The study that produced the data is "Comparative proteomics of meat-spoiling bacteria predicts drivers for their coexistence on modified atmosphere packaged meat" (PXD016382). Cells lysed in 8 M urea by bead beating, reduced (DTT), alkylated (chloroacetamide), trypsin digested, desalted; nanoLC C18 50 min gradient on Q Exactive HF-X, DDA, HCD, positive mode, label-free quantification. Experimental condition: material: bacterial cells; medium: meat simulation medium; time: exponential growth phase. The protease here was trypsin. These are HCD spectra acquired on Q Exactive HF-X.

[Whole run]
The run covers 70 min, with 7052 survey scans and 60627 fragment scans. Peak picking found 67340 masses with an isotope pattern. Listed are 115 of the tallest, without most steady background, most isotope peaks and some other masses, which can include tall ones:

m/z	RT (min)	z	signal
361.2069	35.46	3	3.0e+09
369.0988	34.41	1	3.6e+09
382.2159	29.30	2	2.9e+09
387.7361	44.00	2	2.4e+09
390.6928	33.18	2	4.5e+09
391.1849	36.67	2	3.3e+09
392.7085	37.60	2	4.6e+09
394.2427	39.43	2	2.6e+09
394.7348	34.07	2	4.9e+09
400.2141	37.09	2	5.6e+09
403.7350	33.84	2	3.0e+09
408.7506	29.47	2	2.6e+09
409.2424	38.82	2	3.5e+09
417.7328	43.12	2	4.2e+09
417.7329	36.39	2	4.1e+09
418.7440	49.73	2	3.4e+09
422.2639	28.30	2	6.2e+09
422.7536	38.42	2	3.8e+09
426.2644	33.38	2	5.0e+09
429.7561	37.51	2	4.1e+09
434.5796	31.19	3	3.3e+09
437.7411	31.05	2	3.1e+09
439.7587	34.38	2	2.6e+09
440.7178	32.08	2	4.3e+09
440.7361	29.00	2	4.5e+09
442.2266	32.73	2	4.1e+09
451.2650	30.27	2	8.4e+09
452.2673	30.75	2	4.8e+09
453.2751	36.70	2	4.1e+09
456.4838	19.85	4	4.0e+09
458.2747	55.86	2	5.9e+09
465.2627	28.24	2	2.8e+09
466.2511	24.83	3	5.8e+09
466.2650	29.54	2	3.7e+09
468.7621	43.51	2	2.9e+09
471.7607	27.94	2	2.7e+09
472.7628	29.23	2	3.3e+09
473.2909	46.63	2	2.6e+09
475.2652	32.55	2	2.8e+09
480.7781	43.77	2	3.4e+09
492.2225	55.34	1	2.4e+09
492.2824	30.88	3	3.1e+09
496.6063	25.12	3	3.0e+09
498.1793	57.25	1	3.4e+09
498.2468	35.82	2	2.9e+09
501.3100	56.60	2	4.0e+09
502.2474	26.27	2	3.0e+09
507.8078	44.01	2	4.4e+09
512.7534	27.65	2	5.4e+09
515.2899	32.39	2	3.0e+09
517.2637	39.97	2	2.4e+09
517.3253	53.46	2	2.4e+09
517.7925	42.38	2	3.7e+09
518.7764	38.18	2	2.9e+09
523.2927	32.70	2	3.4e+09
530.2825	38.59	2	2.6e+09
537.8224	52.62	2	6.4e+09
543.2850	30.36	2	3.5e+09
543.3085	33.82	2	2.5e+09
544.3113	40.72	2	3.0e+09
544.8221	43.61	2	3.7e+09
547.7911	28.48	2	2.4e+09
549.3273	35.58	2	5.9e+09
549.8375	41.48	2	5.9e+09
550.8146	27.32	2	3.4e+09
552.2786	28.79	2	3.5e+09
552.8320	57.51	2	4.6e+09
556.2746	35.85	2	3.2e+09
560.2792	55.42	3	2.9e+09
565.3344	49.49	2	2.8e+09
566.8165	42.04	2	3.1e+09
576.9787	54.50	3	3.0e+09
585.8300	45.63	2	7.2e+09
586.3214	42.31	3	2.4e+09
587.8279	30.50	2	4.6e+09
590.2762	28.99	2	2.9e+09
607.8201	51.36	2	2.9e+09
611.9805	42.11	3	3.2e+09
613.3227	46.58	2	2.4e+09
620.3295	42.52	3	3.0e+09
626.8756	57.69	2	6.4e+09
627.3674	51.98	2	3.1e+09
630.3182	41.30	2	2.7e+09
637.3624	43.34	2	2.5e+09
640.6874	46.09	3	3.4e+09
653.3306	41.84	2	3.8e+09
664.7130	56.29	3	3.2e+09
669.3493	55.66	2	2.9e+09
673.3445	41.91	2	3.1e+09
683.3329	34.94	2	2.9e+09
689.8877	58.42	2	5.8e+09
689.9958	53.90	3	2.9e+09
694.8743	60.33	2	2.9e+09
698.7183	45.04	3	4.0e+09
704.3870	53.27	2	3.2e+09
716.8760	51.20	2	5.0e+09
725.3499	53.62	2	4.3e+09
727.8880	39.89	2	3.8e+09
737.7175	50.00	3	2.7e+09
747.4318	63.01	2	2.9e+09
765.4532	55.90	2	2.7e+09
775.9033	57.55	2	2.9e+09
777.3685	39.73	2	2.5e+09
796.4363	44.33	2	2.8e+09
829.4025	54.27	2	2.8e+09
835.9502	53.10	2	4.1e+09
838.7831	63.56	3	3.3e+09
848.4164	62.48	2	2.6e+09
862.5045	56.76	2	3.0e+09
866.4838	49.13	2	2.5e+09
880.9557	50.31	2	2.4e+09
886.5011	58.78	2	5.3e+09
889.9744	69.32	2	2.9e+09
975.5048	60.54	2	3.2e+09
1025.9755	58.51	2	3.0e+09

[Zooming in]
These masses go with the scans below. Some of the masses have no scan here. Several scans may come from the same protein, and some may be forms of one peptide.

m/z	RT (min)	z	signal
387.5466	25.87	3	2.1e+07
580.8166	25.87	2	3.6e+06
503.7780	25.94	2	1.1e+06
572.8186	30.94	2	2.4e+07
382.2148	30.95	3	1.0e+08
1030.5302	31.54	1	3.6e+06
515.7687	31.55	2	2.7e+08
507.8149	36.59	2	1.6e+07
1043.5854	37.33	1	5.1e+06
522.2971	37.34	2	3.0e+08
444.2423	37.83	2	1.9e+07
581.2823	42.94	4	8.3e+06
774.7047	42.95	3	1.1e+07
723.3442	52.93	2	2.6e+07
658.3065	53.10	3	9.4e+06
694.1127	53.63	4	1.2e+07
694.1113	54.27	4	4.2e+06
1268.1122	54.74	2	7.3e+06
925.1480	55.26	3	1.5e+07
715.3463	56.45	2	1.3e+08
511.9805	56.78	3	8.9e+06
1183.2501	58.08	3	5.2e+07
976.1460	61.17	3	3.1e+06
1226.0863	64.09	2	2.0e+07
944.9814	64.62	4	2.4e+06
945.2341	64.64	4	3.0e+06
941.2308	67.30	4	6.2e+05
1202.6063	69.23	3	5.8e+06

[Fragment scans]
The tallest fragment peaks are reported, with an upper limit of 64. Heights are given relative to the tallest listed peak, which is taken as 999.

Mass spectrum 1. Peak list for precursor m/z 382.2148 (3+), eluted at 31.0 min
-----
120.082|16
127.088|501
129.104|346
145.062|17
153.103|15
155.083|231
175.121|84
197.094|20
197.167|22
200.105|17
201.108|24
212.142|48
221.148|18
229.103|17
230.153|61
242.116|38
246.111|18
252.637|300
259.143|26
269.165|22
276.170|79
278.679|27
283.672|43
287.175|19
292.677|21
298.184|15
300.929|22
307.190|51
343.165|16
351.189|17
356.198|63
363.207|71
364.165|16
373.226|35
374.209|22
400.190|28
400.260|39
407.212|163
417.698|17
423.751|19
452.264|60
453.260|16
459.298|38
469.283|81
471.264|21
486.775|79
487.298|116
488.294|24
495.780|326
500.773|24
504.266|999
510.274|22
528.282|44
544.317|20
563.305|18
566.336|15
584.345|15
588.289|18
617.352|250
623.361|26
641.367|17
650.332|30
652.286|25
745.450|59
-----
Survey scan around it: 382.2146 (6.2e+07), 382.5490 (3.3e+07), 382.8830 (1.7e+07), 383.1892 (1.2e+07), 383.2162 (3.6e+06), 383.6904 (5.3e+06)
Proposed sequence: GPSGTKLPMTR [0.99]
Ions assigned: 127.088 a2, 145.062 int. SG, 155.083 b2, 175.121 y1, 201.108 int. PM-CO, 212.142 int. TK-H2O, 229.103 int. PM, 230.153 int. TK, 242.116 b3, 246.111 int. SGT, 252.637 y4++, 259.143 y2-NH3, 269.165 int. GTK-H2O, 276.170 y2, 287.175 int. GTK, 343.165 int. PSGT, 363.207 y10+++, 373.226 y6++, 374.209 int. SGTK, 400.190 b5, 400.260 int. GTKL, 407.212 y3, 423.751 y7++, 452.264 y8++, 471.264 int. PSGTK, 486.775 y9-H2O++, 495.780 y9++, 504.266 y4, 510.274 b6-H2O, 528.282 b6, 584.345 int. PSGTKL, 617.352 y5, 623.361 b7-H2O, 641.367 b7, 745.450 y6

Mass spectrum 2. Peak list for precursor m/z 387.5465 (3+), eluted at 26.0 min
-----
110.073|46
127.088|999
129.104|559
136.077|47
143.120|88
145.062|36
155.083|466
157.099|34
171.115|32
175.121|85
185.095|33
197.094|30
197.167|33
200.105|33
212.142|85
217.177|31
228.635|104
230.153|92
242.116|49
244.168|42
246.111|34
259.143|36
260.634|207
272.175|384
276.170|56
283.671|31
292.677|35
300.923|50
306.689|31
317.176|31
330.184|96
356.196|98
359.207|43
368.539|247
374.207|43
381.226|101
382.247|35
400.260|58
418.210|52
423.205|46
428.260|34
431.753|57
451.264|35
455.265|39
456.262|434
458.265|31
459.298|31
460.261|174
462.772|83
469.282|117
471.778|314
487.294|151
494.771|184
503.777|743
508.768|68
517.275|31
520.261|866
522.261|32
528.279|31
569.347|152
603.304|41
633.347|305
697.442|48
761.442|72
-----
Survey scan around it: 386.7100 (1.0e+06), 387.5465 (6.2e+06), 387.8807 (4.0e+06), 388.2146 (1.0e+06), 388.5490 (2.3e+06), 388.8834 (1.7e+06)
Compared with scan 1, the neutral mass is about 16.00 Da heavier. Shared peaks include that scan's b2, b3, b6, y1 and y2. Shifted by that mass, divided by the ion's charge: that scan's y3 to 423.205, y4 to 520.261, y4++ to 260.634, y5 to 633.347, y6 to 761.442.
Proposed sequence: GPSGTKLPM(ox)TR [0.99]
Ions assigned: 127.088 a2, 145.062 int. SG, 155.083 b2, 157.099 int. PS-CO, 175.121 y1, 185.095 int. PS, 212.142 int. TK-H2O, 228.635 y4-CH4SO++, 230.153 int. TK, 242.116 b3, 246.111 int. SGT, 259.143 y2-NH3, 260.634 y4++, 276.170 y2, 317.176 y5++, 359.207 y3-CH4SO, 368.539 y10+++, 374.207 int. SGTK, 381.226 y6++, 400.260 int. GTKL, 423.205 y3, 428.260 y8-CH4SO++, 431.753 y7++, 456.262 y4-CH4SO, 460.261 y8++, 471.778 y9-CH4SO++, 494.771 y9-H2O++, 503.777 y9++, 520.261 y4, 528.279 b6, 569.347 y5-CH4SO, 633.347 y5, 697.442 y6-CH4SO, 761.442 y6

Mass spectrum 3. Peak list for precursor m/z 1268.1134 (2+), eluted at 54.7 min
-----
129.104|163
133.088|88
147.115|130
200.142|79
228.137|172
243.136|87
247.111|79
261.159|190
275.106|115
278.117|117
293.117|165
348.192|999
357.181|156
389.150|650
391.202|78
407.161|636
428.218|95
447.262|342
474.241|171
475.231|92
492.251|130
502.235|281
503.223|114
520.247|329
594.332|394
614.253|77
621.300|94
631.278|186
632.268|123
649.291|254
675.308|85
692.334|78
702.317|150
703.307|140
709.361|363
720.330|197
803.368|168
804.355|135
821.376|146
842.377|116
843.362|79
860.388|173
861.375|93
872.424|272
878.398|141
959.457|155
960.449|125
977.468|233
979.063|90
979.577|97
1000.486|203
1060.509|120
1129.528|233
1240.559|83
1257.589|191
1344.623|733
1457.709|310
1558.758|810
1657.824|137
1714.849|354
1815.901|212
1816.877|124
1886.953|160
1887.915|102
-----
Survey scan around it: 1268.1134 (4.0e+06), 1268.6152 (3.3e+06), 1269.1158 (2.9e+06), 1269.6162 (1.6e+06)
Proposed sequence: EYNLEATGVTLSQEQYDFVSNK [0.99]
Ions assigned: 129.104 y1-H2O, 147.115 y1, 200.142 int. NL-CO, 228.137 int. NL, 243.136 int. LE, 261.159 y2, 275.106 b2-H2O, 278.117 int. YN, 293.117 b2, 348.192 y3, 357.181 int. NLE, 389.150 b3-H2O, 391.202 int. YNL, 407.161 b3, 428.218 int. NLEA, 447.262 y4, 492.251 a4, 502.235 b4-H2O, 503.223 b4-NH3, 520.247 b4, 594.332 y5, 621.300 a5, 631.278 b5-H2O, 632.268 b5-NH3, 649.291 b5, 692.334 y6-NH3, 702.317 b6-H2O, 703.307 b6-NH3, 709.361 y6, 720.330 b6, 803.368 b7-H2O, 804.355 b7-NH3, 821.376 b7, 860.388 b8-H2O, 861.375 b8-NH3, 872.424 y7, 878.398 b8, 959.457 b9-H2O, 960.449 b9-NH3, 977.468 b9, 1000.486 y8, 1060.509 b10-H2O, 1129.528 y9, 1240.559 y10-NH3, 1257.589 y10, 1344.623 y11, 1457.709 y12, 1558.758 y13, 1657.824 y14, 1714.849 y15, 1815.901 y16

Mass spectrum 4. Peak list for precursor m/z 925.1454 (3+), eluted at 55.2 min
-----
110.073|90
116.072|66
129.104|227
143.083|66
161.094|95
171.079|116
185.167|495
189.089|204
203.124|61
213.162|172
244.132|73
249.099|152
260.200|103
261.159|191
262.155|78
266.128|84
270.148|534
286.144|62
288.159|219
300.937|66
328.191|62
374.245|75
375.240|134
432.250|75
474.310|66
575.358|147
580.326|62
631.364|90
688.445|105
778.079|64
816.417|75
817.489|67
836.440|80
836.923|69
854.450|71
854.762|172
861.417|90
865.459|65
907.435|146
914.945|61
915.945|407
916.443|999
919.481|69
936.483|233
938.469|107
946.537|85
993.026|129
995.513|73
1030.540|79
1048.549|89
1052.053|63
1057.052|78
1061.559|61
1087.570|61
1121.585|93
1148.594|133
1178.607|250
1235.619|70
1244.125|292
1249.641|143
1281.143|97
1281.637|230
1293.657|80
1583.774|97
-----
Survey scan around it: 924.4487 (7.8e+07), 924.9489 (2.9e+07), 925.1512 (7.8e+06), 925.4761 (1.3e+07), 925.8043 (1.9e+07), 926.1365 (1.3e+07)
Proposed sequence: unassigned

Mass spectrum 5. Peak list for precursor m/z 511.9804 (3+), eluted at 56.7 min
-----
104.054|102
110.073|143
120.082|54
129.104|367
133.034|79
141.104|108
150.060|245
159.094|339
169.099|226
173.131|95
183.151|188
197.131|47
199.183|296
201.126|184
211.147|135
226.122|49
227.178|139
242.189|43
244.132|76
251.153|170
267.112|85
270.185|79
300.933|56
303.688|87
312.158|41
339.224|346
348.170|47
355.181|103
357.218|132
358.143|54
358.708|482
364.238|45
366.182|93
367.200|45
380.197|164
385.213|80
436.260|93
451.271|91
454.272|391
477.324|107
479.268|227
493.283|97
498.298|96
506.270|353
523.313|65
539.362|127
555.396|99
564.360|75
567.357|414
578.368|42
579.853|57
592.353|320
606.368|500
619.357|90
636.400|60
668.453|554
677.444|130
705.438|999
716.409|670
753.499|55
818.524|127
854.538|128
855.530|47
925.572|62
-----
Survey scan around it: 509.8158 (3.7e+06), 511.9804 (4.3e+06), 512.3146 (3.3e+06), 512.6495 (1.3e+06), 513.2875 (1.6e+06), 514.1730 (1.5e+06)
Proposed sequence: IILHEVIPIKDIM [0.99]
Ions assigned: 104.054 immonium M, 110.073 immonium H, 150.060 y1, 199.183 a2, 227.178 b2, 303.688 b5++, 348.170 int. HEV-H2O, 357.218 int. IKD, 358.708 y6++, 364.238 int. ILH, 366.182 int. HEV, 380.197 int. LHE, 454.272 int. PIKD, 477.324 b4, 479.268 int. LHEV, 493.283 int. ILHE, 506.270 y4, 567.357 int. PIKDI, 606.368 b5, 619.357 y5, 636.400 b11++, 677.444 a6, 705.438 b6, 716.409 y6, 818.524 b7

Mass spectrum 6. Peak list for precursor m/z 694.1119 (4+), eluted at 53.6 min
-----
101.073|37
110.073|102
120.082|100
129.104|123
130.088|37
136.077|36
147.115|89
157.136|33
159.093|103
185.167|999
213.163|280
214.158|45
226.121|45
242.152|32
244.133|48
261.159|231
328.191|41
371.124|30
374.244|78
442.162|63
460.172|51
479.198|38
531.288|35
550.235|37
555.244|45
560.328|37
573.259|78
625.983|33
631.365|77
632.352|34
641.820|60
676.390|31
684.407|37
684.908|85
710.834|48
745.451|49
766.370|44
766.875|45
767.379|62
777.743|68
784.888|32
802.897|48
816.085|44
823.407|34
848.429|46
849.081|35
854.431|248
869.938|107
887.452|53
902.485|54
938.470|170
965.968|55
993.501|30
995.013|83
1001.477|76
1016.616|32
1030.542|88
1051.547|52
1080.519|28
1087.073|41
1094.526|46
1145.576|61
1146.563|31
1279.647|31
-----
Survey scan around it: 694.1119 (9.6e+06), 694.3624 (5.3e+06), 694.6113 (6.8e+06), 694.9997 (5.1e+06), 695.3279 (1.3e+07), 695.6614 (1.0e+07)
Proposed sequence: LVDN(deam)GTALIHGITGQHDGAGVDAWINK [0.90]
Ions assigned: 101.073 immonium Q, 110.073 immonium H, 129.104 y1-H2O, 130.088 y1-NH3, 147.115 y1, 159.093 immonium W, 185.167 a2, 213.163 b2, 244.133 y2-NH3, 261.159 y2, 328.191 b3, 374.244 y3, 560.328 y4, 625.983 y18+++, 631.365 y5, 641.820 y12++, 777.743 y23+++, 784.888 y15++, 816.085 y24+++, 854.431 y25+++, 869.938 y17++, 887.452 y26+++, 902.485 y8, 938.470 y18++, 995.013 y19++, 1030.542 y10, 1051.547 y20++, 1087.073 y21++, 1145.576 y11

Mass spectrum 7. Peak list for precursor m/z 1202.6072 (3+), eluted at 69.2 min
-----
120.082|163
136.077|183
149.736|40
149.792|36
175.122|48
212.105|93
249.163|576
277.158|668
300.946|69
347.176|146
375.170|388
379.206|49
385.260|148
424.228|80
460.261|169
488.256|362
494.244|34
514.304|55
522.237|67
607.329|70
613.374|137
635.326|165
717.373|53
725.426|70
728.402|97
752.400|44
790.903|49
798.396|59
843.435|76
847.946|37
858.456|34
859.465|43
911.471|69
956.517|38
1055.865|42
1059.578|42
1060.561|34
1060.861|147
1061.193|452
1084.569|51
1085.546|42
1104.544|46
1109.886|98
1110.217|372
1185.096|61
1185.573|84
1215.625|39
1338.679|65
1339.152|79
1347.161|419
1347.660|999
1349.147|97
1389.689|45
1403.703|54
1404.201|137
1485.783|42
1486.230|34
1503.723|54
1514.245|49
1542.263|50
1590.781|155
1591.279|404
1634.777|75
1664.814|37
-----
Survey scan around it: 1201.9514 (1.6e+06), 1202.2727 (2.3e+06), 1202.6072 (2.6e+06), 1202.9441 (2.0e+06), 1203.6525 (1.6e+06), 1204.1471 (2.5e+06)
Proposed sequence: YIFPGGYIPNIAEN(deam)IGHIMNSSMQIDDVEPLR picked at isotope +1 [0.85]; alternatively YIFPGGYIPN(deam)IAENIGHIMNSSMQIDDVEPLR picked at isotope +1 [0.05]
Ions assigned (best match): 120.082 immonium F, 136.077 immonium Y, 175.122 y1, 212.105 int. PN, 249.163 a2, 277.158 b2, 375.170 int. PGGY, 385.260 y3, 424.228 b3, 488.256 int. YIPN, 514.304 y4, 607.329 a6, 613.374 y5, 635.326 b6, 728.402 y6, 798.396 b7, 843.435 y7, 911.471 b8, 956.517 y8, 1061.193 y29+++, 1084.569 y9, 1085.546 y19++, 1104.544 b10-H2O, 1110.217 y30+++, 1185.573 y21++, 1215.625 y10, 1338.679 y24-H2O++, 1339.152 y24-NH3++, 1347.660 y24++, 1389.689 y12, 1404.201 y25++, 1503.723 y13, 1514.245 y27++, 1591.279 y29++, 1634.777 y14, 1664.814 y30++

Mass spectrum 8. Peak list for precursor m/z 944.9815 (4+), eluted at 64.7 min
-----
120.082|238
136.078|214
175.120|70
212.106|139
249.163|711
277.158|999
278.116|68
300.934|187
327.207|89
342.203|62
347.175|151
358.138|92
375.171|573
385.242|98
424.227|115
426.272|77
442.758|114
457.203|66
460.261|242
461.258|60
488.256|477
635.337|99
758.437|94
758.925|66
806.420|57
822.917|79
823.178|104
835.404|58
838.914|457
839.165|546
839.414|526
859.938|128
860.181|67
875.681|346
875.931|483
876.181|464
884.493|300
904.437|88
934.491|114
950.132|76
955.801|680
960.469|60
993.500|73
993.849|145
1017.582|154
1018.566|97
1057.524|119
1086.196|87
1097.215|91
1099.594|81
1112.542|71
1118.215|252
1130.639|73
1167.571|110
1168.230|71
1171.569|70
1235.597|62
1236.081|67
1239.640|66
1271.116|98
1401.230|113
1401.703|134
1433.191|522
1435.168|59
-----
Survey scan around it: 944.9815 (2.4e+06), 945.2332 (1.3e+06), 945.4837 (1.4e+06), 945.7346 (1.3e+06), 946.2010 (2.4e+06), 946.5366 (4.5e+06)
Proposed sequence: YIFPGGYIPNIAENIGHIM(ox)NSSMQIDDVEPLRR picked at isotope +1 [0.45]; alternatively YIFPGGYIPNIAENIGHIMNSSM(ox)QIDDVEPLRR picked at isotope +1 [0.40]
Positional isomers that this scan does not fully resolve.
Ions assigned (best match): 120.082 immonium F, 136.078 immonium Y, 175.120 y1, 249.163 a2, 277.158 b2, 278.116 int. GGY, 375.171 int. IM(ox)N, 385.242 y6++, 424.227 b3, 442.758 y7++, 838.914 y30++++, 839.165 y30++++ 13C, 839.414 y30++++ 13C2, 875.681 y31++++, 875.931 y31++++ 13C, 876.181 y31++++ 13C2, 884.493 y7, 955.801 y25+++, 960.469 y16++, 993.500 y26+++, 1057.524 y18++, 1118.215 y30+++, 1235.597 y21++, 1271.116 y22++, 1433.191 y25++

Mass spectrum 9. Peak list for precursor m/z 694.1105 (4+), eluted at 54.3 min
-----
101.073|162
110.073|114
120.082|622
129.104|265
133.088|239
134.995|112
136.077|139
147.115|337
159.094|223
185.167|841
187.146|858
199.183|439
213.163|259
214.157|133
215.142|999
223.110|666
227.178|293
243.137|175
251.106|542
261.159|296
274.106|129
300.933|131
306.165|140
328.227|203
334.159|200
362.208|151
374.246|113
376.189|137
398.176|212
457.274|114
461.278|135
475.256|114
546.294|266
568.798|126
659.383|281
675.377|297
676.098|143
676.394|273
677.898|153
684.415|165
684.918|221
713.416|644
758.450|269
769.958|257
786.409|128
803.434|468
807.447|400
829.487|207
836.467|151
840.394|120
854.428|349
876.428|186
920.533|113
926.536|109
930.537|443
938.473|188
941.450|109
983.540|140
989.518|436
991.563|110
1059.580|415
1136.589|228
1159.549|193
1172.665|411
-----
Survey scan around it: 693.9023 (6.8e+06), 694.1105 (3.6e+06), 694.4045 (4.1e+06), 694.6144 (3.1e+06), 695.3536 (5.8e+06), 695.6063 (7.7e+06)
Proposed sequence: LVDN(deam)GTALIHGITGQHDGAGVDAWINK [0.35]
Ions assigned: 101.073 immonium Q, 110.073 immonium H, 129.104 y1-H2O, 147.115 y1, 159.094 immonium W, 185.167 a2, 213.163 b2, 261.159 y2, 374.246 y3, 854.428 y25+++, 938.473 y18++

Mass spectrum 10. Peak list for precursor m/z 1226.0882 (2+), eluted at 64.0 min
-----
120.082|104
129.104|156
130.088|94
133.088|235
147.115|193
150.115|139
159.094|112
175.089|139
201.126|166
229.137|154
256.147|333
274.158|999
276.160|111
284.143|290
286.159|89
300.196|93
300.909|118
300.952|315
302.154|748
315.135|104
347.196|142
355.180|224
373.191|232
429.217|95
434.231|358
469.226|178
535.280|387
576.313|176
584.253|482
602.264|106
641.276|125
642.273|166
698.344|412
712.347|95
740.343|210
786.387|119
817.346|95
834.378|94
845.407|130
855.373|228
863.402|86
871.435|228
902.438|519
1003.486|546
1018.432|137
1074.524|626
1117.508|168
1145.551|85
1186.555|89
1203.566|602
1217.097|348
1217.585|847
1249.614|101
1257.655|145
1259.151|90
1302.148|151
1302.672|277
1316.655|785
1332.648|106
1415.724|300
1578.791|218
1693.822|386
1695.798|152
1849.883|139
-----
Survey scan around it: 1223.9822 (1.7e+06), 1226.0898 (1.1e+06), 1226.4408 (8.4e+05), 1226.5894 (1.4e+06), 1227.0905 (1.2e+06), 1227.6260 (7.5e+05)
Proposed sequence: no peptide assigned

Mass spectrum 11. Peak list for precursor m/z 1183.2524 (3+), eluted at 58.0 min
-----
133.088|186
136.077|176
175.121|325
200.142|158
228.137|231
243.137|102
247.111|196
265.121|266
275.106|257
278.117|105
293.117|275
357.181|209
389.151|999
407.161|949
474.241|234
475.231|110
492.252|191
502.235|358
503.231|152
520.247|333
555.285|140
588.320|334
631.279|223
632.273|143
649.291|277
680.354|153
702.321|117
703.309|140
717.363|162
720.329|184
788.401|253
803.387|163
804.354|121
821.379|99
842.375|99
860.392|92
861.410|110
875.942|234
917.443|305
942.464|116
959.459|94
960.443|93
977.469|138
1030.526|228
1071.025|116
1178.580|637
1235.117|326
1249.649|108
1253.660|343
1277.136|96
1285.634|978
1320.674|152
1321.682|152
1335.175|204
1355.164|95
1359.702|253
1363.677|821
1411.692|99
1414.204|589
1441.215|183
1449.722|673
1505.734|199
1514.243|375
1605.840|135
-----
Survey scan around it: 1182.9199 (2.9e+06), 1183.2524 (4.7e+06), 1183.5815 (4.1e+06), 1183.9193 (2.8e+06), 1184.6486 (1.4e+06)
Proposed sequence: EYNLEATGVTLSQEQYDFVSNKIEAEGLQDR picked at isotope +1 [0.99]
Ions assigned: 136.077 immonium Y, 175.121 y1, 200.142 int. NL-CO, 228.137 int. NL, 243.137 int. LE, 265.121 a2, 275.106 b2-H2O, 278.117 int. YN, 293.117 b2, 357.181 int. NLE, 389.151 b3-H2O, 407.161 b3, 492.252 a4, 502.235 b4-H2O, 520.247 b4, 588.320 y5, 631.279 b5-H2O, 649.291 b5, 680.354 y12++, 702.321 b6-H2O, 703.309 b6-NH3, 717.363 y6, 720.329 b6, 788.401 y7, 804.354 b7-NH3, 821.379 b7, 860.392 b8-H2O, 917.443 y8, 942.464 y16++, 959.459 b9-H2O, 960.443 b9-NH3, 977.469 b9, 1030.526 y9, 1071.025 y18++, 1178.580 y20++, 1235.117 y21++, 1277.136 y22-NH3++, 1285.634 y22++, 1335.175 y23++, 1355.164 y24-NH3++, 1359.702 y12, 1363.677 y24++, 1414.204 y25++, 1441.215 y26-NH3++, 1449.722 y26++, 1505.734 y27-NH3++, 1514.243 y27++, 1605.840 y14

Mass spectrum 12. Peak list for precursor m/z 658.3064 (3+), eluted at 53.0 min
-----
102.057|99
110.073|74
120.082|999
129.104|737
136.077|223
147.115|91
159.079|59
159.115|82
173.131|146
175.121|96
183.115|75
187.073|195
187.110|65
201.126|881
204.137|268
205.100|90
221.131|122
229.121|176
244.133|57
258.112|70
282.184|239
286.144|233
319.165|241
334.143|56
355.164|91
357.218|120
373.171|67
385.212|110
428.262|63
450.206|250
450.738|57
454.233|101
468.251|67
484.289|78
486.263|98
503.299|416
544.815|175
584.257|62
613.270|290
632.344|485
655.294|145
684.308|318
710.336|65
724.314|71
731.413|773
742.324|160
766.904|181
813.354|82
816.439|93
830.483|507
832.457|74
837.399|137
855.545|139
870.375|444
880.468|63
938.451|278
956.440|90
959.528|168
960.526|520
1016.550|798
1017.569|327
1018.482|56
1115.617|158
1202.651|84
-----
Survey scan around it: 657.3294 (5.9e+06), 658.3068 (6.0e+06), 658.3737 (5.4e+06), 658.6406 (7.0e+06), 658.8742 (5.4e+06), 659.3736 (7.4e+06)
Proposed sequence: DIMSHASLTFGEAYMDGK [0.99]
Ions assigned: 102.057 immonium E, 110.073 immonium H, 120.082 immonium F, 129.104 y1-H2O, 136.077 immonium Y, 147.115 y1, 187.110 y2-NH3, 201.126 a2, 204.137 y2, 229.121 b2, 258.112 int. GEA, 319.165 y3, 334.143 y6-NH3++, 450.206 y4, 584.257 b5, 613.270 y5, 655.294 b6, 684.308 y6, 724.314 b7-H2O, 742.324 b7, 813.354 y7, 837.399 b8-H2O, 870.375 y8, 938.451 b9-H2O
Likely interfering peptide: LSVGEVVEGTVAR/2 at m/z 658.37, with 175.121 y1, 357.218 b4, 486.263 b5, 503.299 y5, 632.344 y6, 731.413 y7, 830.483 y8, 959.528 y9, 1016.550 y10, 1115.617 y11, 1202.651 y12

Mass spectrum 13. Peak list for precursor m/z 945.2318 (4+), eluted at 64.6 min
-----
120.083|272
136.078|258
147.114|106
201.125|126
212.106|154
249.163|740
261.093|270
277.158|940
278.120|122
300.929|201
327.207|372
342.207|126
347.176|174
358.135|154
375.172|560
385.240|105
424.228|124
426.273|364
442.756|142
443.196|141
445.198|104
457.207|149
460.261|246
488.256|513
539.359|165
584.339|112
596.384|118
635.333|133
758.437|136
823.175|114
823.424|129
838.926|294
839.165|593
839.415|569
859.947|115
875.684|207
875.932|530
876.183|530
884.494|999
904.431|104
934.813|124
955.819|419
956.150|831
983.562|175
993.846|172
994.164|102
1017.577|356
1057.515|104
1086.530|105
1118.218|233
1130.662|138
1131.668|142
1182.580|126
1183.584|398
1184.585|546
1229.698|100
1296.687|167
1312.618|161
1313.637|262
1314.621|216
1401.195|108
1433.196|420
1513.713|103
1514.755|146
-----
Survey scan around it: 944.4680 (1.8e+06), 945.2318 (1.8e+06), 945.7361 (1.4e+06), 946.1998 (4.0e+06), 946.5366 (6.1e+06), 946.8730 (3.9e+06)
Proposed sequence: YIFPGGYIPNIAENIGHIM(ox)NSSMQIDDVEPLRR picked at isotope +2 [0.30]; alternatively YIFPGGYIPNIAENIGHIMNSSM(ox)QIDDVEPLRR picked at isotope +2 [0.25]
Positional isomers that this scan does not fully resolve.
Ions assigned (best match): 120.083 immonium F, 136.078 immonium Y, 212.106 int. PGG, 249.163 a2, 277.158 b2, 375.172 int. IM(ox)N, 385.240 y6++, 424.228 b3, 442.756 y7++, 488.256 int. YIPN, 635.333 b6, 838.926 y30++++, 875.684 y31++++, 875.932 y31++++ 13C, 876.183 y31++++ 13C2, 884.494 y7, 955.819 y25+++, 956.150 y25+++ 13C, 1057.515 y18++, 1118.218 y30+++, 1433.196 y25++

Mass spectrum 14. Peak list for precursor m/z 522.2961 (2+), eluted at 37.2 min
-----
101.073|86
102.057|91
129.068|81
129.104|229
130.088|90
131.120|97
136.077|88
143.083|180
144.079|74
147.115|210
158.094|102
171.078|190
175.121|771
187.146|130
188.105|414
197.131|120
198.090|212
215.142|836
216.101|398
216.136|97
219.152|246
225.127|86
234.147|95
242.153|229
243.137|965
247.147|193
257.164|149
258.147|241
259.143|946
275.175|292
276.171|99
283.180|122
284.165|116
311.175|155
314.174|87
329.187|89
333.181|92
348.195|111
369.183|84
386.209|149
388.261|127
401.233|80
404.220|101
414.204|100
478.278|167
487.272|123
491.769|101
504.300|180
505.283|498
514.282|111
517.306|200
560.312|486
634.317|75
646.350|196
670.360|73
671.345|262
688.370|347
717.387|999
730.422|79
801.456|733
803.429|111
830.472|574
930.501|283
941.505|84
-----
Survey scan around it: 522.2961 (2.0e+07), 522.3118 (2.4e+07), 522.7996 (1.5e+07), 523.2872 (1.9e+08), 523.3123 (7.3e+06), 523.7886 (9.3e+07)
Proposed sequence: IEIQGDLQK [0.99]
Ions assigned: 101.073 immonium Q, 102.057 immonium E, 129.104 y1-H2O, 130.088 y1-NH3, 147.115 y1, 215.142 a2, 225.127 b2-H2O, 243.137 b2, 257.164 y2-H2O, 258.147 y2-NH3, 275.175 y2, 388.261 y3, 401.233 y7++, 414.204 int. IQGD, 560.312 y5, 670.360 y6-H2O, 671.345 y6-NH3, 688.370 y6, 801.456 y7, 930.501 y8
Likely interfering peptide: NTIAELEQK/2 at m/z 523.29, with 216.101 b2, 329.187 b3, 404.220 y3, 517.306 y4, 646.350 y5, 717.387 y6, 830.472 y7

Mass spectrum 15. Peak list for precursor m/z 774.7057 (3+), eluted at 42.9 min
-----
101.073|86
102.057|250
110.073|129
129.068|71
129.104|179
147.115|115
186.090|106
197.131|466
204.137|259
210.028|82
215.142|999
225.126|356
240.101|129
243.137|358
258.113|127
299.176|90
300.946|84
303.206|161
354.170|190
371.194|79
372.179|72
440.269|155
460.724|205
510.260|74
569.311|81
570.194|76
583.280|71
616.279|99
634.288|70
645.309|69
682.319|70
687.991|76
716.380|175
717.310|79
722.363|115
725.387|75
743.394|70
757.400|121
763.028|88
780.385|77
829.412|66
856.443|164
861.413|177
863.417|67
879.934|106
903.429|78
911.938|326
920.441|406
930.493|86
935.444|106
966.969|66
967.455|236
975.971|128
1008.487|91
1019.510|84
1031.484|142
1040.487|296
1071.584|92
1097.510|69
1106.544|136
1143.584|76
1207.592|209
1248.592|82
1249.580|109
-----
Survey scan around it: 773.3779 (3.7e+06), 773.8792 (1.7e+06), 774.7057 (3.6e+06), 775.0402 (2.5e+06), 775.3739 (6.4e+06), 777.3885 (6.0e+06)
Proposed sequence: ELEQTYDHVTSVGM(ox)FEHVGK [0.99]
Ions assigned: 101.073 immonium Q, 102.057 a1, 110.073 immonium H, 129.104 y1-H2O, 147.115 y1, 204.137 y2, 215.142 a2, 225.126 b2-H2O, 240.101 int. EQ-H2O, 243.137 b2, 258.113 int. EQ, 303.206 y3, 354.170 b3-H2O, 371.194 int. LEQ, 372.179 b3, 440.269 y4, 460.724 y8++, 510.260 y9++, 569.311 y5, 583.280 b5-H2O, 716.380 y6, 722.363 y13++, 829.412 y15-CH4SO++, 856.443 y8-CH4SO, 861.413 y15++, 863.417 y7, 879.934 y16-CH4SO++, 903.429 y16-NH3++, 911.938 y16++, 920.441 y8, 966.969 y17-H2O++, 967.455 y17-NH3++, 975.971 y17++, 1008.487 y18-CH4SO++, 1019.510 y9, 1031.484 y18-H2O++, 1040.487 y18++, 1097.510 b9-H2O, 1106.544 y10, 1207.592 y11

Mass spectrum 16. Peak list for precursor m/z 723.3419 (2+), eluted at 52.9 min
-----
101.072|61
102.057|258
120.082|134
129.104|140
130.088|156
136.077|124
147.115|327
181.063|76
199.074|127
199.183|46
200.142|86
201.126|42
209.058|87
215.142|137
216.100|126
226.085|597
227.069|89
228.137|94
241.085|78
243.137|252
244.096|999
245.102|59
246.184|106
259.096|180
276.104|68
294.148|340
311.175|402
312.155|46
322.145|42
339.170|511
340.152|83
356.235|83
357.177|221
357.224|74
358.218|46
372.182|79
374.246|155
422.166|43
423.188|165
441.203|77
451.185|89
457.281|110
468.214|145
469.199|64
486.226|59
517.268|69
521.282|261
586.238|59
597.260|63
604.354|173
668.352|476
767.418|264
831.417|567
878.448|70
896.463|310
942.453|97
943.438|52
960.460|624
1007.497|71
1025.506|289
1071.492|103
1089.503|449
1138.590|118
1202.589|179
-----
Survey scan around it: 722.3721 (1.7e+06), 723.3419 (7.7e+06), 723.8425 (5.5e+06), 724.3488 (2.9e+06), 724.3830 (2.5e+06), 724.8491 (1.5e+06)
Proposed sequence: ENLEEYFM(ox)QVK [0.99]
Ions assigned: 101.072 immonium Q, 102.057 a1, 120.082 immonium F, 129.104 y1-H2O, 130.088 y1-NH3, 136.077 immonium Y, 147.115 y1, 200.142 int. NL-CO, 215.142 int. LE-CO, 216.100 a2, 226.085 b2-H2O, 227.069 b2-NH3, 228.137 int. NL, 241.085 int. EE-H2O, 243.137 int. LE, 244.096 b2, 246.184 y2, 259.096 int. EE, 276.104 int. M(ox)Q, 339.170 b3-H2O, 340.152 b3-NH3, 356.235 y3-H2O, 357.177 b3, 372.182 int. LEE, 374.246 y3, 457.281 y4-CH4SO, 468.214 b4-H2O, 469.199 b4-NH3, 486.226 b4, 521.282 y4, 586.238 int. YFM(ox)Q, 597.260 b5-H2O, 604.354 y5-CH4SO, 668.352 y5, 767.418 y6-CH4SO, 831.417 y6, 896.463 y7-CH4SO, 942.453 y7-H2O, 943.438 y7-NH3, 960.460 y7, 1025.506 y8-CH4SO, 1071.492 y8-H2O, 1089.503 y8, 1138.590 y9-CH4SO, 1202.589 y9

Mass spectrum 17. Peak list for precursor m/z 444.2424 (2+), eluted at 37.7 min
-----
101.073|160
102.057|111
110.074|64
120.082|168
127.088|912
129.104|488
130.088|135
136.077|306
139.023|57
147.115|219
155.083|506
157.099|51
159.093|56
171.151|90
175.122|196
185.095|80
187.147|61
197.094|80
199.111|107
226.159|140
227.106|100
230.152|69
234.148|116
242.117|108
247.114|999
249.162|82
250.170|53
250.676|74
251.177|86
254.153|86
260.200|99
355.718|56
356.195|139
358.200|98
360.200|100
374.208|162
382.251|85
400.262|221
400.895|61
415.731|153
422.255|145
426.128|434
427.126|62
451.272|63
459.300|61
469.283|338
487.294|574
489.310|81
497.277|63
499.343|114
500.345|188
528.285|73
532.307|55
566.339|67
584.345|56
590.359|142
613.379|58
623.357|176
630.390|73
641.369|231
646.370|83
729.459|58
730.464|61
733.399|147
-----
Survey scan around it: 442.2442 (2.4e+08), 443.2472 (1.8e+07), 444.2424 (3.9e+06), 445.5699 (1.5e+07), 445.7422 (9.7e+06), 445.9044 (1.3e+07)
Against scan 1, the neutral mass is about 257.15 Da lighter. The peaks in common include scan 1's b2, b3, b6 and b7. Shifted by that mass: that scan's y4 to 247.114 (y2 here), y5 to 360.200 (y3 here).
Proposed sequence: GPSGTKLPM [0.95]
Ions assigned: 127.088 a2, 155.083 b2, 242.117 b3, 247.114 y2, 358.200 y7-H2O++, 360.200 y3, 374.208 int. SGTK, 400.262 int. GTKL, 415.731 y8++, 528.285 b6, 584.345 int. PSGTKL, 613.379 a7, 623.357 b7-H2O, 641.369 b7, 646.370 y6, 733.399 y7

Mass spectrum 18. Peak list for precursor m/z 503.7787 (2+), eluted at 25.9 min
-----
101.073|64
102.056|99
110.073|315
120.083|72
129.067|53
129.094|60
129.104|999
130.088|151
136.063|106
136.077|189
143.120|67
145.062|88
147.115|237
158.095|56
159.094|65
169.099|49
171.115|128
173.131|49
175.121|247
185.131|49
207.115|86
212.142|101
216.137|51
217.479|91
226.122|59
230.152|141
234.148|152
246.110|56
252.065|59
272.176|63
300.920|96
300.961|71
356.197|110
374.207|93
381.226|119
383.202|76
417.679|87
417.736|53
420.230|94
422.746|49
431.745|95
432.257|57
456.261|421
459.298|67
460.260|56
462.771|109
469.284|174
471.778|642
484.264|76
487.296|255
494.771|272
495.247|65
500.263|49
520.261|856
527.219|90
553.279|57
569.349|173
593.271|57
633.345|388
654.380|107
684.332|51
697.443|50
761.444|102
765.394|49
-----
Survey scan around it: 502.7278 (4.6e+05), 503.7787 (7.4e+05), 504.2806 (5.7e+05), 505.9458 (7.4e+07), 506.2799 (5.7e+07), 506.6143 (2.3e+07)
Against scan 2, the neutral mass is about 154.07 Da lighter. Recurring here: scan 2's y1, y4, y5, y6, y6++, y7++ and y8++. Shifted by that mass: scan 2's b6 to 374.207 (b4 here).
Proposed sequence: SGTKLPM(ox)TR [0.95]
Ions assigned: 145.062 b2, 158.095 y1-NH3, 175.121 y1, 246.110 b3, 356.197 b4-H2O, 374.207 b4, 381.226 y6++, 422.746 y7-H2O++, 431.745 y7++, 456.261 y4-CH4SO, 459.298 a5, 460.260 y8++, 469.284 b5-H2O, 471.778 p-CH4SO++, 487.296 b5, 494.771 p-H2O++, 520.261 y4, 569.349 y5-CH4SO, 633.345 y5, 697.443 y6-CH4SO, 761.444 y6

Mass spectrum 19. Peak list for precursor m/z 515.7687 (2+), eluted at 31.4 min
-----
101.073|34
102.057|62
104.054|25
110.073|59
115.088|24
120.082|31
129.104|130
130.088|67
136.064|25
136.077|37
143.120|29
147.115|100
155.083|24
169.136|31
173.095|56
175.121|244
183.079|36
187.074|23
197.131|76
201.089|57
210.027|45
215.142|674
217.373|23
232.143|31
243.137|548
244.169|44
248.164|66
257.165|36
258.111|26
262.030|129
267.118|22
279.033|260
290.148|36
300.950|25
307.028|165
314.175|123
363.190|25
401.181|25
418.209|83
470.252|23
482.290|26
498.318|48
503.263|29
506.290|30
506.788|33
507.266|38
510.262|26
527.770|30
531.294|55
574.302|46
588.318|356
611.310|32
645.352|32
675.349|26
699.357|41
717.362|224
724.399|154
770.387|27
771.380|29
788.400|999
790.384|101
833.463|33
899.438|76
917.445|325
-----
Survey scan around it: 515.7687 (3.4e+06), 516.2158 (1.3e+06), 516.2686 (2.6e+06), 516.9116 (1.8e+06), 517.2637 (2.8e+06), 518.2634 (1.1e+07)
Proposed sequence: IEAEGLQDR [0.99]
Ions assigned: 101.073 immonium Q, 102.057 immonium E, 173.095 int. EA-CO, 175.121 y1, 183.079 int. EA-H2O, 187.074 int. EG, 201.089 int. EA, 215.142 a2, 243.137 b2, 258.111 int. AEG, 290.148 y2, 314.175 b3, 401.181 y3-NH3, 418.209 y3, 531.294 y4, 588.318 y5, 699.357 y6-H2O, 717.362 y6, 770.387 y7-H2O, 771.380 y7-NH3, 788.400 y7, 899.438 y8-H2O, 917.445 y8

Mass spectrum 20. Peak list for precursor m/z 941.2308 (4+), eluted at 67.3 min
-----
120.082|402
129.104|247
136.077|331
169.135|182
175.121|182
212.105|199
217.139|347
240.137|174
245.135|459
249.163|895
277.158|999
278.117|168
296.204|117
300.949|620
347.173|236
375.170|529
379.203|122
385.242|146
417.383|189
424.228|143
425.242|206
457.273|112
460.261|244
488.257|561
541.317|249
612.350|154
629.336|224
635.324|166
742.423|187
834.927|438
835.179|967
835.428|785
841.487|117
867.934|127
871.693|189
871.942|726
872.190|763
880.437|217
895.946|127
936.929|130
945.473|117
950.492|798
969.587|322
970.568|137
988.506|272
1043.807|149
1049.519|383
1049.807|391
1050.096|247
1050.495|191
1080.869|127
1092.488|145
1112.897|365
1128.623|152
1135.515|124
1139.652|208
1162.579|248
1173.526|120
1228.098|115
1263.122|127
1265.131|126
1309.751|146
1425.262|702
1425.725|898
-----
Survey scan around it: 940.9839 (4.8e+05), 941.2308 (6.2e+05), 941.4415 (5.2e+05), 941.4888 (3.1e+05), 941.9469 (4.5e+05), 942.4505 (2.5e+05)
Proposed sequence: YIFPGGYIPN(deam)IAENIGHIMNSSMQIDDVEPLRR picked at isotope +1 [0.45]; alternatively YIFPGGYIPNIAEN(deam)IGHIMNSSMQIDDVEPLRR picked at isotope +1 [0.35]; alternatively YIFPGGYIPNIAENIGHIMNSSMQIDDVEPLRR picked at isotope +2 [0.05]
A deamidated peptide is hard to tell from a heavier isotope of the unmodified one.
Ions assigned (best match): 120.082 immonium F, 136.077 immonium Y, 175.121 y1, 212.105 int. PGG, 249.163 a2, 277.158 b2, 278.117 int. GGY, 375.170 int. PGGY, 385.242 y6++, 424.228 b3, 488.257 int. PGGYI, 635.324 b6, 871.942 y31++++, 872.190 y31++++ 13C, 895.946 y15++, 988.506 y26+++, 1049.519 y18++, 1080.869 y29+++, 1263.122 y22++, 1425.725 y25++

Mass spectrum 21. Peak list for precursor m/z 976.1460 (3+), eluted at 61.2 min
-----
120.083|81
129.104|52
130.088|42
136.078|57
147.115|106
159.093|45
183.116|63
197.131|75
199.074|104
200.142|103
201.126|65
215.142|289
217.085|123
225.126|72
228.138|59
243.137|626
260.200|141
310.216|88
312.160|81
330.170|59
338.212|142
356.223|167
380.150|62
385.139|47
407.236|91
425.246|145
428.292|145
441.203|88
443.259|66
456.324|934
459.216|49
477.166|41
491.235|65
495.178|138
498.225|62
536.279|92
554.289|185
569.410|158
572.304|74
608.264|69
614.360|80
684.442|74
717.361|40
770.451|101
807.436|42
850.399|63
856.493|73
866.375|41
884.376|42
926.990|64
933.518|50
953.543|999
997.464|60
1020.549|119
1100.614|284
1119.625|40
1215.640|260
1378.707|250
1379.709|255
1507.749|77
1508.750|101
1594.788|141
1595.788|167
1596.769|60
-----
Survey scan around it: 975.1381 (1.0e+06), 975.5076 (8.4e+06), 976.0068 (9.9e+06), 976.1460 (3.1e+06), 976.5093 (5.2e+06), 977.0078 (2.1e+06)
Proposed sequence: ASFNAPIDVEFWDGEQVSYGVGEPIAK picked at isotope +1 [0.60]; alternatively ASFNAPIDVEFWDGEQ(deam)VSYGVGEPIAK [0.20]; alternatively ASFN(deam)APIDVEFWDGEQVSYGVGEPIAK [0.10]
A deamidated peptide is hard to tell from a heavier isotope of the unmodified one.
Ions assigned (best match): 120.083 immonium F, 129.104 y1-H2O, 130.088 y1-NH3, 136.078 immonium Y, 147.115 y1, 159.093 immonium W, 200.142 y2-H2O, 201.126 y2-NH3, 428.292 y4, 491.235 b5, 614.360 y6, 770.451 y8, 933.518 y9, 1020.549 y10, 1119.625 y11

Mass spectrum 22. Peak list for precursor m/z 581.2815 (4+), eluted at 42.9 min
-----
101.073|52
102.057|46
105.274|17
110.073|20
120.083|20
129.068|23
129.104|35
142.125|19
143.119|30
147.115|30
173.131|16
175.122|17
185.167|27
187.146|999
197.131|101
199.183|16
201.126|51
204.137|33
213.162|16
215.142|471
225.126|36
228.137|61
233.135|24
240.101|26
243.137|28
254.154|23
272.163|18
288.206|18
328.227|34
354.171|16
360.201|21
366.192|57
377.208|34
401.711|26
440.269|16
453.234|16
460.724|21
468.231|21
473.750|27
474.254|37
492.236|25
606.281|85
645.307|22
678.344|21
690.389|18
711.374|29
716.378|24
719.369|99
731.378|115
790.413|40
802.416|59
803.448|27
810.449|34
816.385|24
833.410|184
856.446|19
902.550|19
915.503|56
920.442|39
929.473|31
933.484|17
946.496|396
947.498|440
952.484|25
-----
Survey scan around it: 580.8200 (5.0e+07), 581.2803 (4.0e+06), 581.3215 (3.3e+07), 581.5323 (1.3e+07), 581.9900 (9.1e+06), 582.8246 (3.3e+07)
The same neutral mass as scan 15, at another charge and at about the same time. The peaks in common include that scan's b2, y1, y2, y4, y6, y8 and y8++.
Proposed sequence: ELEQTYDHVTSVGM(ox)FEHVGK [0.90]
Ions assigned: 101.073 immonium Q, 102.057 a1, 110.073 immonium H, 120.083 immonium F, 129.104 y1-H2O, 147.115 y1, 204.137 y2, 215.142 a2, 225.126 b2-H2O, 243.137 b2, 354.171 b3-H2O, 440.269 y4, 460.724 y8++, 716.378 y6, 856.446 y8-CH4SO, 920.442 y8
Likely interfering peptide: TILNLNDTEK/2 at m/z 580.82, with 328.227 b3, 377.208 y3, 492.236 y4, 606.281 y5, 719.369 y6, 833.410 y7, 946.496 y8

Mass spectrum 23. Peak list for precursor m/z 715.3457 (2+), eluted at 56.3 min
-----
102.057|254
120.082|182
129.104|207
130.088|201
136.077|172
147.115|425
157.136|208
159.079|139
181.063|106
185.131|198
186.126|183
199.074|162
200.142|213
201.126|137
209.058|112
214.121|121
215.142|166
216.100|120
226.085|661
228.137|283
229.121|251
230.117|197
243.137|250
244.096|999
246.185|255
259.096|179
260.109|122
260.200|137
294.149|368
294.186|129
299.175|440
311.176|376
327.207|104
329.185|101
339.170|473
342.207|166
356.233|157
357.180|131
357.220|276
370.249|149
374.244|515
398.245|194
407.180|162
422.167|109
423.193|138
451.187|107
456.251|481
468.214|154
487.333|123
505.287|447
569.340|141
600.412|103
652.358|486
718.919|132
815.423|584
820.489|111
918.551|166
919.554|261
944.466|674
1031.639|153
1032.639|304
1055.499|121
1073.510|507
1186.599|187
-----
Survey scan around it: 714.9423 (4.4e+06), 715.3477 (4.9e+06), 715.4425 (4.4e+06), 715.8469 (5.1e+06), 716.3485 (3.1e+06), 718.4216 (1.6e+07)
Against scan 16, the neutral mass is about 15.99 Da lighter. Recurring here: that scan's b2, b3, y1, y2 and y3. Moved by the same mass: that scan's y4 to 505.287, y5 to 652.358, y6 to 815.423, y7 to 944.466, y8 to 1073.510.
Proposed sequence: ENLEEYFMQVK [0.99]
Ions assigned: 102.057 a1, 120.082 immonium F, 129.104 y1-H2O, 130.088 y1-NH3, 136.077 immonium Y, 147.115 y1, 200.142 int. NL-CO, 215.142 int. LE-CO, 216.100 a2, 226.085 b2-H2O, 228.137 int. NL, 243.137 int. LE, 244.096 b2, 246.185 y2, 259.096 int. EE, 260.109 int. MQ, 329.185 a3, 339.170 b3-H2O, 356.233 y3-H2O, 357.180 b3, 357.220 y3-NH3, 374.244 y3, 407.180 int. FMQ, 468.214 b4-H2O, 505.287 y4, 652.358 y5, 815.423 y6, 944.466 y7, 1055.499 y8-H2O, 1073.510 y8, 1186.599 y9
Likely interfering peptide: ALNVLVQQGVIFK/2 at m/z 714.94, with 185.131 b2, 294.186 y2, 299.175 b3, 398.245 b4, 918.551 y8, 1031.639 y9

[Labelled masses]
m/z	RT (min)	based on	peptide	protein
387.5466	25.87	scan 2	GPSGTKLPM(ox)TR	Class I SAM-dependent methyltransferase (A0AB35G0I6)
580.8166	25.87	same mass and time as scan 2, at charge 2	GPSGTKLPM(ox)TR	Class I SAM-dependent methyltransferase (A0AB35G0I6)
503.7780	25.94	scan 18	SGTKLPM(ox)TR	Class I SAM-dependent methyltransferase (A0AB35G0I6)
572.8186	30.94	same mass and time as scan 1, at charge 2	GPSGTKLPMTR	Class I SAM-dependent methyltransferase (A0AB35G0I6)
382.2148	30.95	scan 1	GPSGTKLPMTR	Class I SAM-dependent methyltransferase (A0AB35G0I6)
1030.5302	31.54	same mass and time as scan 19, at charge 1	IEAEGLQDR	Class I SAM-dependent methyltransferase (A0AB35G0I6)
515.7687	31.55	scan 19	IEAEGLQDR	Class I SAM-dependent methyltransferase (A0AB35G0I6)
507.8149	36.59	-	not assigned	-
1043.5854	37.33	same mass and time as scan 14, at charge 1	IEIQGDLQK	Class I SAM-dependent methyltransferase (A0AB35G0I6)
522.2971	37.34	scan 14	IEIQGDLQK	Class I SAM-dependent methyltransferase (A0AB35G0I6)
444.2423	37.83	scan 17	GPSGTKLPM	Class I SAM-dependent methyltransferase (A0AB35G0I6)
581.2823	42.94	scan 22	ELEQTYDHVTSVGM(ox)FEHVGK	Class I SAM-dependent methyltransferase (A0AB35G0I6)
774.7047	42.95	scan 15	ELEQTYDHVTSVGM(ox)FEHVGK	Class I SAM-dependent methyltransferase (A0AB35G0I6)
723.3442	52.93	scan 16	ENLEEYFM(ox)QVK	Class I SAM-dependent methyltransferase (A0AB35G0I6)
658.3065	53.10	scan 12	DIMSHASLTFGEAYMDGK	Class I SAM-dependent methyltransferase (A0AB35G0I6)
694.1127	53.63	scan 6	LVDN(deam)GTALIHGITGQHDGAGVDAWINK	Class I SAM-dependent methyltransferase (A0AB35G0I6)
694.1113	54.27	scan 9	LVDN(deam)GTALIHGITGQHDGAGVDAWINK (only a guess)	Class I SAM-dependent methyltransferase (A0AB35G0I6), if the peptide is right
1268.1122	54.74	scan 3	EYNLEATGVTLSQEQYDFVSNK	Class I SAM-dependent methyltransferase (A0AB35G0I6)
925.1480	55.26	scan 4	not assigned	-
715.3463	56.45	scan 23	ENLEEYFMQVK	Class I SAM-dependent methyltransferase (A0AB35G0I6)
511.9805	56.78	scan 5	IILHEVIPIKDIM	Class I SAM-dependent methyltransferase (A0AB35G0I6)
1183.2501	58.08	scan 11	EYNLEATGVTLSQEQYDFVSNKIEAEGLQDR picked at isotope +1	Class I SAM-dependent methyltransferase (A0AB35G0I6)
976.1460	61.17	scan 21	ASFNAPIDVEFWDGEQVSYGVGEPIAK picked at isotope +1 (uncertain)	Class I SAM-dependent methyltransferase (A0AB35G0I6)
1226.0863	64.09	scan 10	not assigned	-
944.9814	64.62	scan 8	YIFPGGYIPNIAENIGHIM(ox)NSSMQIDDVEPLRR picked at isotope +1 (site uncertain)	Class I SAM-dependent methyltransferase (A0AB35G0I6)
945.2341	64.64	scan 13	YIFPGGYIPNIAENIGHIM(ox)NSSMQIDDVEPLRR picked at isotope +2 (only a guess)	Class I SAM-dependent methyltransferase (A0AB35G0I6), if the peptide is right
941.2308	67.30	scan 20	YIFPGGYIPN(deam)IAENIGHIMNSSMQIDDVEPLRR picked at isotope +1 (uncertain)	Class I SAM-dependent methyltransferase (A0AB35G0I6)
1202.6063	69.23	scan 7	YIFPGGYIPNIAEN(deam)IGHIMNSSMQIDDVEPLR picked at isotope +1	Class I SAM-dependent methyltransferase (A0AB35G0I6)

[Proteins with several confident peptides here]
- Scans 1, 2, 3, 5, 6, 7, 8, 11, 12, 14, 15, 16, 17, 18, 19, 20, 21, 22 and 23: 15 peptides of Class I SAM-dependent methyltransferase (KII88_06175, A0AB35G0I6). These scans cover residues 13-76, 185-215, 225-255, 258-317 and 375-385 of its 398 residues. Scans 9 and 13 may belong here too.